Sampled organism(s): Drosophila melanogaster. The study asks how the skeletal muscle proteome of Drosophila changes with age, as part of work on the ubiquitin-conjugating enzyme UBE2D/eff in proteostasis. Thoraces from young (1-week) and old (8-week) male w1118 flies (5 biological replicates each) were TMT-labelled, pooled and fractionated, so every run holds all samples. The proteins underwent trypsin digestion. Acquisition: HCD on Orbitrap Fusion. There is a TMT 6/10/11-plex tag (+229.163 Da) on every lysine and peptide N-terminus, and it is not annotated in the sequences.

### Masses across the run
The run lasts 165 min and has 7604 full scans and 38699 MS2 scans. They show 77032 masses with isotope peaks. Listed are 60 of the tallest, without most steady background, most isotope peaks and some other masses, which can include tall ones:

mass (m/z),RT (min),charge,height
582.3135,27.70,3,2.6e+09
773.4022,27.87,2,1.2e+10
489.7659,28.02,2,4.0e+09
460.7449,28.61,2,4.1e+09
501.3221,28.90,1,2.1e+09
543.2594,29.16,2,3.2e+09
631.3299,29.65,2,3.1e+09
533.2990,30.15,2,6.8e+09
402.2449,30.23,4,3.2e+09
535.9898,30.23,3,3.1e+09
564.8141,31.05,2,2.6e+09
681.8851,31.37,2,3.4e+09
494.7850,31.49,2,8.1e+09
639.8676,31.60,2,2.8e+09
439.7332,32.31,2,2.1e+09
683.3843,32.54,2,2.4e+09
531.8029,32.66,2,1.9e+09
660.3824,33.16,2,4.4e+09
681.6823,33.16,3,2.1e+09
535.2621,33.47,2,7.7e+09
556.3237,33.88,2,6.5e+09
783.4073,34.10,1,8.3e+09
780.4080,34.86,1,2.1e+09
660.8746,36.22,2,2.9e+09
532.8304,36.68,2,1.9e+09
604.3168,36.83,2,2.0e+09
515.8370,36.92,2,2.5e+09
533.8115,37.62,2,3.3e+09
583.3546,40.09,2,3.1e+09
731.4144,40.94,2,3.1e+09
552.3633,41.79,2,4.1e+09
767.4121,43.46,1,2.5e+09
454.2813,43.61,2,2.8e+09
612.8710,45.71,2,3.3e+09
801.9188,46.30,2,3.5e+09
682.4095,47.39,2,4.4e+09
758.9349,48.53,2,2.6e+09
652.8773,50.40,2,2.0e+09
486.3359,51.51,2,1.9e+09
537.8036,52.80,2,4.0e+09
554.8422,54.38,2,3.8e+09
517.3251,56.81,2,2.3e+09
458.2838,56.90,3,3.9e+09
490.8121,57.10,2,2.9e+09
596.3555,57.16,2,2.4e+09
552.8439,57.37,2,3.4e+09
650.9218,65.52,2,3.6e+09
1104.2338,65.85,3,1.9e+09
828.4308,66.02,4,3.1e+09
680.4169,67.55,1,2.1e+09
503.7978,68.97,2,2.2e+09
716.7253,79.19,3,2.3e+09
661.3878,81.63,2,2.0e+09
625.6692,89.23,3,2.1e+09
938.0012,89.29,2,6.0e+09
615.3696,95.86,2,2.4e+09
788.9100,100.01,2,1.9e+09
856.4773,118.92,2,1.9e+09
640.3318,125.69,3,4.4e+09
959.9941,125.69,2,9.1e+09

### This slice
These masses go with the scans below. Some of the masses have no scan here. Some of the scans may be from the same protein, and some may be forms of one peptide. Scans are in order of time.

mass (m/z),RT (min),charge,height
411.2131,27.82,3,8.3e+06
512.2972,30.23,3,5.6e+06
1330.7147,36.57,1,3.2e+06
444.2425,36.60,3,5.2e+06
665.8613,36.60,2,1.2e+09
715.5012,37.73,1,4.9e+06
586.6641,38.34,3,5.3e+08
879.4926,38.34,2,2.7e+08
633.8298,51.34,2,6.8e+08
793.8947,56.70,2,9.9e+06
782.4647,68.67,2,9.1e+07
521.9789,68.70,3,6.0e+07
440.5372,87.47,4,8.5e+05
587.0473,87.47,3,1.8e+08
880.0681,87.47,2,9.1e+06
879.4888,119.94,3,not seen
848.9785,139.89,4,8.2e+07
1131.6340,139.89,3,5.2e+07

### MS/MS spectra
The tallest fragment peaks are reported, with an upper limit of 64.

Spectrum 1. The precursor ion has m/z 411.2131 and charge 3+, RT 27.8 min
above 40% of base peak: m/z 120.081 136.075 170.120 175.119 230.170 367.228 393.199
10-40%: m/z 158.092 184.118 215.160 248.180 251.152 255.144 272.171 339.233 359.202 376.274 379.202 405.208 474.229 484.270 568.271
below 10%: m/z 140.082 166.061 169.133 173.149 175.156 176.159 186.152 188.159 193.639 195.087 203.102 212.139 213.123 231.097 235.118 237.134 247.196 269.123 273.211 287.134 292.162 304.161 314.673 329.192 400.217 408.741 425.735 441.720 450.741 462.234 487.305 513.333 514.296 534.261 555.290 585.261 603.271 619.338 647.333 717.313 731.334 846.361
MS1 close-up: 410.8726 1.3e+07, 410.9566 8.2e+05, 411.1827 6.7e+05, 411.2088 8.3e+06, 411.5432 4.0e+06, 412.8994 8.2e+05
Fragment matches: 230.170 (cleaved tag); 175.119 (y1); 136.075 (immonium Y); 484.270 (b2-NH3); 405.208 (y3); 158.092 (y1-NH3); 251.152 (b2^2+); 568.271 (y4); 647.333 (b3-NH3); 193.639 (b1^2+); 304.161 (y2); 731.334 (y5); 846.361 (y6); 287.134 (y2-NH3)
Proposed peptide: RDYYTER
Confidence: highly likely, 95%
From: Protein Obscurin (Obsc, A8DYP0)

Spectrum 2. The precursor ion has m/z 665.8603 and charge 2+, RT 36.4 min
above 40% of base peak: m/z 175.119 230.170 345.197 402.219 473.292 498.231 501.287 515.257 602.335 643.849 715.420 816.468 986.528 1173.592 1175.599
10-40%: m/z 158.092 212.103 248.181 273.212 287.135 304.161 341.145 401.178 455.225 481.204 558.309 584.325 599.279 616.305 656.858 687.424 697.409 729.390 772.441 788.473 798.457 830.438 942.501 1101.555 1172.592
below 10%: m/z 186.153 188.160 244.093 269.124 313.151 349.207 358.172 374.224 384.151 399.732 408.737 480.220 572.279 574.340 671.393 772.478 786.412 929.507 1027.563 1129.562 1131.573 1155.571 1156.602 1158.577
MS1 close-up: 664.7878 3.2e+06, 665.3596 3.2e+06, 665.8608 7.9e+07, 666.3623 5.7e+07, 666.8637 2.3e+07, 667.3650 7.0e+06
Fragment matches: 175.119 (y1); 986.528 (y9); 345.197 (b1); 602.335 (b4); 816.468 (b6); 715.420 (b5); 498.231 (y4-NH3); 501.287 (b3); 230.170 (cleaved tag); 515.257 (y4); 473.292 (a3); 402.219 (b2); 830.438 (y7); 212.103 (internal PN); 341.145 (internal PNE); 656.858 (precursor-H2O^2+); 798.457 (b6-H2O); 584.325 (b4-H2O); 401.178 (y3-NH3); 616.305 (y5); 687.424 (a5); 729.390 (y6); 788.473 (a6); 697.409 (b5-H2O); 304.161 (y2); 599.279 (y5-NH3); 158.092 (y1-NH3); 287.135 (y2-NH3); 929.507 (y8); 574.340 (a4); 374.224 (a2); 244.093 (internal NE); 1027.563 (b8); 313.151 (internal TPN); 1156.602 (b9)
Proposed peptide: DGVTLTPNER
Confidence: almost certain, 99%
From: Protein Obscurin (Obsc, A8DYP0)

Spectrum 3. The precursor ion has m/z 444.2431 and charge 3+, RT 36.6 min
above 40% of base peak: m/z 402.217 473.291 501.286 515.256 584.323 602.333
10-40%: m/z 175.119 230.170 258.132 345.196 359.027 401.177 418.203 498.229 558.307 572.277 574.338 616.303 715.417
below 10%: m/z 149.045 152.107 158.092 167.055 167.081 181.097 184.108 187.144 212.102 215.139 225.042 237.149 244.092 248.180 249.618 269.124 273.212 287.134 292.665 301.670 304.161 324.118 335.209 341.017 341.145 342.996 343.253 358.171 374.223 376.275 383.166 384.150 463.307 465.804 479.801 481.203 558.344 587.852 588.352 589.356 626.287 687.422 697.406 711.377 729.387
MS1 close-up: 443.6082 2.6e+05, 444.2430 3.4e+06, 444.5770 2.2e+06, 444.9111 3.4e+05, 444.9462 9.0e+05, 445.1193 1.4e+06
The same neutral mass as scan 2, in a different charge state and at about the same time. Shared peaks include that scan's b3, b4, b5, y1, y2, y4, y5 and y6.
Fragment matches: 515.256 (y4); 602.333 (b4); 501.286 (b3); 402.217 (b2); 584.323 (b4-H2O); 473.291 (a3); 175.119 (y1); 616.303 (y5); 418.203 (y3); 258.132 (y4^2+); 230.170 (cleaved tag); 345.196 (b1); 715.417 (b5); 498.229 (y4-NH3); 574.338 (a4); 401.177 (y3-NH3); 212.102 (internal PN); 687.422 (a5); 187.144 (internal TL-CO); 729.387 (y6); 374.223 (a2); 341.145 (internal PNE); 304.161 (y2); 697.406 (b5-H2O); 158.092 (y1-NH3); 711.377 (y6-H2O); 215.139 (internal TL); 244.092 (internal NE); 287.134 (y2-NH3); 184.108 (internal PN-CO); 249.618 (y4-NH3^2+)
Proposed peptide: DGVTLTPNER
Confidence: almost certain, 99%
From: Protein Obscurin (Obsc, A8DYP0)

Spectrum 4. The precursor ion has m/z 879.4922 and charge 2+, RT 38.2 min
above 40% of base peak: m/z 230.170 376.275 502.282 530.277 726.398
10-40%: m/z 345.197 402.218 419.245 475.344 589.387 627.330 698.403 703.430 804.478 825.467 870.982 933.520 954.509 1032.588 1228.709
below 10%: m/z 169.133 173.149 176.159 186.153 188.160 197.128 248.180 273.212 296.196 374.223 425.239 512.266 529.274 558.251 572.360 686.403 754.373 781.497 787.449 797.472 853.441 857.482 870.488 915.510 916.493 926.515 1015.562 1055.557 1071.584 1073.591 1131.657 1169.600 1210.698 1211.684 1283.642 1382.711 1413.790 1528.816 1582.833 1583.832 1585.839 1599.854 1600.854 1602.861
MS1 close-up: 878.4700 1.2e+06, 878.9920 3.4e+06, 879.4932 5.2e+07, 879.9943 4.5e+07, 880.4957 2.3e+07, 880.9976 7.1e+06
Fragment matches: 530.277 (b3); 502.282 (a3); 230.170 (cleaved tag); 376.275 (y1); 726.398 (b5); 1228.709 (y9); 345.197 (b1); 402.218 (b2); 804.478 (y5); 825.467 (b6); 933.520 (y6); 698.403 (a5); 1032.588 (y7); 954.509 (b7); 475.344 (y2); 870.982 (precursor-NH3^2+); 589.387 (y3); 703.430 (y4); 627.330 (b4); 1283.642 (b10); 797.472 (a6); 197.128 (internal PV); 169.133 (internal PV-CO); 1211.684 (y9-NH3); 1055.557 (b8); 374.223 (a2); 870.488 (precursor-H2O^2+); 1169.600 (b9); 425.239 (internal PVVE); 1413.790 (y11); 1131.657 (y8); 296.196 (internal PVV); 915.510 (y6-H2O); 1382.711 (b11); 686.403 (y4-NH3); 926.515 (a7); 916.493 (y6-NH3); 572.360 (y3-NH3); 1015.562 (y7-NH3); 1210.698 (y9-H2O); 787.449 (y5-NH3); 512.266 (b3-H2O)
Proposed peptide: DGQPVVETNNVK
Confidence: almost certain, 99%
From: Protein Obscurin (Obsc, A8DYP0)

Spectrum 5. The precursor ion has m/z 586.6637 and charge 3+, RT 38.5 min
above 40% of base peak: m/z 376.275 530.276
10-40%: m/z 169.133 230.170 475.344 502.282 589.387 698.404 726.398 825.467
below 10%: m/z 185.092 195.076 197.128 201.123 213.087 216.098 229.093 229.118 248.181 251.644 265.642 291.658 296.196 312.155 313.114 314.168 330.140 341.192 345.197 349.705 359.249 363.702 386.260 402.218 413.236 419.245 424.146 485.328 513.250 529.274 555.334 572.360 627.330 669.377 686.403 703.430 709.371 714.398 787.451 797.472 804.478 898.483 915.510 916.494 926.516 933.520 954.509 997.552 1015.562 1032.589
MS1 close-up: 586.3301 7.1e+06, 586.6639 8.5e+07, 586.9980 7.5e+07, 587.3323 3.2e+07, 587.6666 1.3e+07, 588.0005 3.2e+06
Same neutral mass as scan 4, at another charge and at about the same time. Recurring here: scan 4's b7, y1, y2, y3, y4, y5, y6 and y7.
Fragment matches: 530.276 (b3); 376.275 (y1); 726.398 (b5); 475.344 (y2); 169.133 (internal PV-CO); 698.404 (a5); 589.387 (y3); 230.170 (cleaved tag); 502.282 (a3); 825.467 (b6); 703.430 (y4); 804.478 (y5); 345.197 (b1); 627.330 (b4); 933.520 (y6); 402.218 (b2); 954.509 (b7); 916.494 (y6-NH3); 686.403 (y4-NH3); 787.451 (y5-NH3); 1032.589 (y7); 229.118 (internal VE); 797.472 (a6); 1015.562 (y7-NH3); 513.250 (b3-NH3); 572.360 (y3-NH3); 216.098 (internal TN); 915.510 (y6-H2O); 197.128 (internal PV); 201.123 (internal VE-CO); 229.093 (internal NN); 330.140 (internal TNN); 926.516 (a7); 296.196 (internal PVV); 709.371 (b5-NH3); 359.249 (y1-NH3)
Proposed peptide: DGQPVVETNNVK
Confidence: almost certain, 99%
From: Protein Obscurin (Obsc, A8DYP0)

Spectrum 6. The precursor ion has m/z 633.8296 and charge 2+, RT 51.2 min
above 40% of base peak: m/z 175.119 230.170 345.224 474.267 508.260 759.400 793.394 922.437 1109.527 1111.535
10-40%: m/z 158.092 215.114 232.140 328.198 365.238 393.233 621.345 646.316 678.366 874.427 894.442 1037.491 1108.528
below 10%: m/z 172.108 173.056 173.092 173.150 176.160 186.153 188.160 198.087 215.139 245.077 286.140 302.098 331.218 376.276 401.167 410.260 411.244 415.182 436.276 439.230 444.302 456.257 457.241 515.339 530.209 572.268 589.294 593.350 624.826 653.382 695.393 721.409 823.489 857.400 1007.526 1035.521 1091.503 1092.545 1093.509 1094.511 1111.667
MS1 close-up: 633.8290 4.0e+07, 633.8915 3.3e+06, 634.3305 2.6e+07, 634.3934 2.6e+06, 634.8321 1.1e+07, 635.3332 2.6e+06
Fragment matches: 793.394 (b5); 508.260 (b2); 474.267 (y4); 759.400 (y7); 230.170 (cleaved tag); 922.437 (b6); 345.224 (y3); 175.119 (y1); 215.114 (y2-NH3); 874.427 (y8); 158.092 (y1-NH3); 393.233 (b1); 621.345 (b3); 646.316 (y6); 365.238 (a1); 678.366 (b4); 894.442 (a6); 328.198 (y3-NH3); 232.140 (y2); 1035.521 (b7); 456.257 (y4-H2O); 302.098 (internal GDE); 415.182 (internal IGDE); 624.826 (precursor-H2O^2+); 245.077 (internal DE); 589.294 (y5); 173.056 (internal GD); 1007.526 (a7); 593.350 (a3); 857.400 (y8-NH3); 572.268 (y5-NH3); 1092.545 (b8); 286.140 (internal DIG); 457.241 (y4-NH3); 401.167 (internal DIGD)
Proposed peptide: YDIGDELGR
Confidence: more likely than not, 65%
Other candidates: YDLGDEIGR [less likely, 35%]
Leucine and isoleucine cannot be told apart here.
From: Protein Obscurin (Obsc, A8DYP0)

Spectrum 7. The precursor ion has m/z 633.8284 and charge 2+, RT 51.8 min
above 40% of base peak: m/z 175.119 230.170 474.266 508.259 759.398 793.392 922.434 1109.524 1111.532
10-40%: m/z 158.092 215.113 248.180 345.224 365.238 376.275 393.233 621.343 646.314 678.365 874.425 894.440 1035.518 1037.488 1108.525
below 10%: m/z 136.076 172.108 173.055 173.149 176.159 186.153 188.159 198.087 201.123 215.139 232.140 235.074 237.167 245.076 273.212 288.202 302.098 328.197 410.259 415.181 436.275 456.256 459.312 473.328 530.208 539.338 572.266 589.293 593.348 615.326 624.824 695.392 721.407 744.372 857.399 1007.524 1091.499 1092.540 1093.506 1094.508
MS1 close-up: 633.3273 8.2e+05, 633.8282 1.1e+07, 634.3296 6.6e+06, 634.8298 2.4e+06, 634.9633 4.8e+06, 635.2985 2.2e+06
Fragment matches: 793.392 (b5); 759.398 (y7); 508.259 (b2); 474.266 (y4); 230.170 (cleaved tag); 922.434 (b6); 175.119 (y1); 345.224 (y3); 874.425 (y8); 158.092 (y1-NH3); 393.233 (b1); 215.113 (y2-NH3); 621.343 (b3); 646.314 (y6); 894.440 (a6); 678.365 (b4); 365.238 (a1); 1035.518 (b7); 328.197 (y3-NH3); 456.256 (y4-H2O); 232.140 (y2); 302.098 (internal GDE); 415.181 (internal IGDE); 624.824 (precursor-H2O^2+); 593.348 (a3); 1092.540 (b8); 857.399 (y8-NH3); 1007.524 (a7); 589.293 (y5); 245.076 (internal DE); 136.076 (immonium Y); 572.266 (y5-NH3); 173.055 (internal GD)
Proposed peptide: YDIGDELGR
Confidence: more likely than not, 65%
Other candidates: YDLGDEIGR [less likely, 35%]
Leucine and isoleucine cannot be told apart here.
From: Protein Obscurin (Obsc, A8DYP0)

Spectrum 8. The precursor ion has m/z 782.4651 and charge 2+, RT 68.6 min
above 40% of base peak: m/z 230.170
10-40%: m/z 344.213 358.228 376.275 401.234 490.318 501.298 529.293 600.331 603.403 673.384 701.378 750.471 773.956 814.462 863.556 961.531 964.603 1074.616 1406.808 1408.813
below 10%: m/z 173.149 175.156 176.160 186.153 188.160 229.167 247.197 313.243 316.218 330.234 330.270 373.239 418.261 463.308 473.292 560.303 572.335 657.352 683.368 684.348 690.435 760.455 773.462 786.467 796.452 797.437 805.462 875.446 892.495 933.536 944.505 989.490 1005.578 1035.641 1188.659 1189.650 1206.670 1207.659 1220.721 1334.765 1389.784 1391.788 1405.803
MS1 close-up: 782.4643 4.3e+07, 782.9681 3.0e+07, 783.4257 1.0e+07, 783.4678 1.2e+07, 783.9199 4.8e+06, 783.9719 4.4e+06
Fragment matches: 230.170 (cleaved tag); 490.318 (y2); 701.378 (b5); 814.462 (b6); 529.293 (b3); 376.275 (y1); 961.531 (b7); 750.471 (y4); 603.403 (y3); 600.331 (b4); 344.213 (b1); 773.956 (precursor-NH3^2+); 501.298 (a3); 401.234 (b2); 863.556 (y5); 964.603 (y6); 673.384 (a5); 1074.616 (b8); 1035.641 (y7); 572.335 (a4); 316.218 (a1); 786.467 (a6); 933.536 (a7); 796.452 (b6-H2O); 683.368 (b5-H2O); 1220.721 (y9); 773.462 (precursor-H2O^2+); 473.292 (y2-NH3); 1188.659 (b9); 373.239 (a2); 944.505 (b7-NH3); 797.437 (b6-NH3); 684.348 (b5-NH3)
Proposed peptide: NGQATLFINK
Confidence: almost certain, 99%
From: Protein Obscurin (Obsc, A8DYP0)

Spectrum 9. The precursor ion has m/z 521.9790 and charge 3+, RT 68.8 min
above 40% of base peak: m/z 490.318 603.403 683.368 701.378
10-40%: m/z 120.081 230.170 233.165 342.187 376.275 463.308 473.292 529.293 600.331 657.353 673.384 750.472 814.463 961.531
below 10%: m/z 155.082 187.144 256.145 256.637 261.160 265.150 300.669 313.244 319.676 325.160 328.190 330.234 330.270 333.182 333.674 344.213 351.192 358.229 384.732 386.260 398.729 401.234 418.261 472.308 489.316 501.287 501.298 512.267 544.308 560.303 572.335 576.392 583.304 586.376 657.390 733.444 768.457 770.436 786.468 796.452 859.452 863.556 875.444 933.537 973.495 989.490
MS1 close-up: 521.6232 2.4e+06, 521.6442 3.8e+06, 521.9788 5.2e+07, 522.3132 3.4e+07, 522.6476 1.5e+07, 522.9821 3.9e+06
Same neutral mass as scan 8, at another charge and at about the same time. Shared peaks include that scan's b5, b6, b7, y1, y2, y3, y4 and y5.
Fragment matches: 490.318 (y2); 701.378 (b5); 603.403 (y3); 683.368 (b5-H2O); 120.081 (immonium F); 814.463 (b6); 529.293 (b3); 600.331 (b4); 376.275 (y1); 230.170 (cleaved tag); 750.472 (y4); 233.165 (internal LF-CO); 473.292 (y2-NH3); 673.384 (a5); 961.531 (b7); 786.468 (a6); 401.234 (b2); 796.452 (b6-H2O); 344.213 (b1); 572.335 (a4); 863.556 (y5); 501.298 (a3); 933.537 (a7); 261.160 (internal LF); 586.376 (y3-NH3); 512.267 (b3-NH3); 472.308 (y2-H2O); 583.304 (b4-NH3); 733.444 (y4-NH3)
Proposed peptide: NGQATLFINK
Confidence: almost certain, 99%
From: Protein Obscurin (Obsc, A8DYP0)

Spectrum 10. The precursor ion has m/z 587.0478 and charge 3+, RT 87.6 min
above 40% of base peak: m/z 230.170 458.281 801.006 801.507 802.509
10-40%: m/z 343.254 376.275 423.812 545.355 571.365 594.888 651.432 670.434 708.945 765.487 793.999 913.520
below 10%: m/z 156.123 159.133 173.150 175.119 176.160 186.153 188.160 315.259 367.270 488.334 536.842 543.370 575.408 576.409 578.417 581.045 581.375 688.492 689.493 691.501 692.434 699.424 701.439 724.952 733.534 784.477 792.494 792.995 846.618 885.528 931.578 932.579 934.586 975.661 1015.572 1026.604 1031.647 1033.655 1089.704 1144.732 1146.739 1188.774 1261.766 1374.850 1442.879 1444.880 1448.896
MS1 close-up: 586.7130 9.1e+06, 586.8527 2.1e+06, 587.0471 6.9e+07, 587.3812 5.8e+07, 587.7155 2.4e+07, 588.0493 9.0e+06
Fragment matches: 230.170 (cleaved tag); 458.281 (b2); 651.432 (y7^2+); 708.945 (y8^2+); 571.365 (b3); 376.275 (y1); 423.812 (y3^2+); 913.520 (b6); 670.434 (b4); 343.254 (b1); 594.888 (y6^2+); 545.355 (y5^2+); 315.259 (a1); 733.534 (y2); 784.477 (b5); 692.434 (b8^2+); 581.375 (precursor-NH3^3+); 1089.704 (y5); 581.045 (precursor-H2O^3+); 846.618 (y3); 1026.604 (b7); 488.334 (y4^2+); 367.270 (y2^2+); 1188.774 (y6); 543.370 (a3); 885.528 (a6); 975.661 (y4); 536.842 (y5-NH3^2+)
Proposed peptide: LDIVNEIKK
Confidence: almost certain, 99%
From: Protein Obscurin (Obsc, A8DYP0)

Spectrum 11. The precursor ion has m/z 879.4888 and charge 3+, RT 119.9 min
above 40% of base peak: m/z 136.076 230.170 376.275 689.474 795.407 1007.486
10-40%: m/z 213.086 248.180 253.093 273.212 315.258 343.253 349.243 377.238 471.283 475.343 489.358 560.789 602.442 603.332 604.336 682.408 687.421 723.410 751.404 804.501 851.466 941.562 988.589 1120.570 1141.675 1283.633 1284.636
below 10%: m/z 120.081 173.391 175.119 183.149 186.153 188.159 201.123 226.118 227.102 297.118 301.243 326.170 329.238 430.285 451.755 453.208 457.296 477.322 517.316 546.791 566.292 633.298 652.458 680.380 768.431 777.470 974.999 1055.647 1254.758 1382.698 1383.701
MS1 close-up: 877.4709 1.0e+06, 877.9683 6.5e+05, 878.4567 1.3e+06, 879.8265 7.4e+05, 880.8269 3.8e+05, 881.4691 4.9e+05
Fragment matches: 230.170 (cleaved tag); 795.407 (b5); 1007.486 (b7); 376.275 (y1); 136.076 (immonium Y); 689.474 (y4); 1120.570 (b8); 804.501 (y5); 489.358 (y2); 941.562 (y6); 213.086 (internal DP); 343.253 (b1); 253.093 (internal HD); 315.258 (a1); 1284.636 (b9 isotope); 1283.633 (b9); 1141.675 (y8); 471.283 (y6^2+); 602.442 (y3); 680.380 (b4); 1383.701 (b10 isotope); 1254.758 (y9); 1382.698 (b10); 453.208 (internal SIHD); 326.170 (internal PDI); 430.285 (b2); 517.316 (b3); 201.123 (internal LS)
Proposed peptide: ISSYDPDIYVLSIHDSIIK
Confidence: almost certain, 99%
From: Protein Obscurin (Obsc, A8DYP0)

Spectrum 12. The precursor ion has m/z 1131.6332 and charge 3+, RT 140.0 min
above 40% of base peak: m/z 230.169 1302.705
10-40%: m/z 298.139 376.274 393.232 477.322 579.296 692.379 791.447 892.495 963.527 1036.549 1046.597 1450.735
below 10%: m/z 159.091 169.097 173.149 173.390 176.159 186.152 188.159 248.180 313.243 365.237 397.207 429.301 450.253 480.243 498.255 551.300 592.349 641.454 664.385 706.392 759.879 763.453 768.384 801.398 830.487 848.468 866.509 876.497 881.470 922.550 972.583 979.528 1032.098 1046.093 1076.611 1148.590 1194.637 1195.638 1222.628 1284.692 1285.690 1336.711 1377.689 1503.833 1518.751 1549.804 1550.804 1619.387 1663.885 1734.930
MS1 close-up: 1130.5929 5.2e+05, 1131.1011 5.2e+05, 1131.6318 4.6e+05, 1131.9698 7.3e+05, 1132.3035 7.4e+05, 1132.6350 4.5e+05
Fragment matches: 230.169 (cleaved tag); 1302.705 (y10); 477.322 (y2); 579.296 (b3); 692.379 (b4); 791.447 (b5); 1036.549 (b8); 1046.597 (b15^2+ isotope); 376.274 (y1); 1450.735 (b11); 393.232 (b1); 963.527 (y7); 892.495 (b6); 159.091 (immonium W); 1046.093 (b15^2+); 876.497 (y6); 551.300 (a3); 979.528 (b7); 365.237 (a1); 706.392 (y4); 664.385 (a4); 1222.628 (b9); 1076.611 (y8); 429.301 (internal AK); 592.349 (y3); 1195.638 (a9 isotope); 830.487 (y11^2+); 641.454 (internal VLAK); 1285.690 (y10-NH3); 1194.637 (a9); 450.253 (b2); 1549.804 (b12); 763.453 (a5); 1284.692 (y10-H2O); 922.550 (y13^2+)
Proposed peptide: YGELVTSGWIDVLAKPEISGLNDTK
Confidence: almost certain, 99%
From: Protein Obscurin (Obsc, A8DYP0)

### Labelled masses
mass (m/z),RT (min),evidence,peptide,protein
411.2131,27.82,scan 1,RDYYTER,Obsc
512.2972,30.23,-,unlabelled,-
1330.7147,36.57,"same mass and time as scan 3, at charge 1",DGVTLTPNER,Obsc
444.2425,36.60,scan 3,DGVTLTPNER,Obsc
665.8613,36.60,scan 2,DGVTLTPNER,Obsc
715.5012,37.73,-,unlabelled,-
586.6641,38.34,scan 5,DGQPVVETNNVK,Obsc
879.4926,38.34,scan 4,DGQPVVETNNVK,Obsc
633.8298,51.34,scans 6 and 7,YDIGDELGR (I or L uncertain),Obsc
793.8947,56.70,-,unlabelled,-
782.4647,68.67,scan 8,NGQATLFINK,Obsc
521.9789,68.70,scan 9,NGQATLFINK,Obsc
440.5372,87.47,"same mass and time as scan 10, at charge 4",LDIVNEIKK,Obsc
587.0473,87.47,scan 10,LDIVNEIKK,Obsc
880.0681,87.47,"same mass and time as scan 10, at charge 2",LDIVNEIKK,Obsc
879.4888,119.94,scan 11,ISSYDPDIYVLSIHDSIIK,Obsc
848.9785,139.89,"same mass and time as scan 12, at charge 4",YGELVTSGWIDVLAKPEISGLNDTK,Obsc
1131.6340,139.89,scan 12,YGELVTSGWIDVLAKPEISGLNDTK,Obsc

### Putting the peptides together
- Scans 1, 2, 3, 4, 5, 6, 7, 8, 9, 10, 11 and 12: 8 peptides of Protein Obscurin (Obsc, A8DYP0). These scans cover residues 1952-1963, 2003-2027, 2555-2564, 2702-2710, 3026-3035, 3115-3133, 3186-3194 and 3275-3281 of its 4218 residues.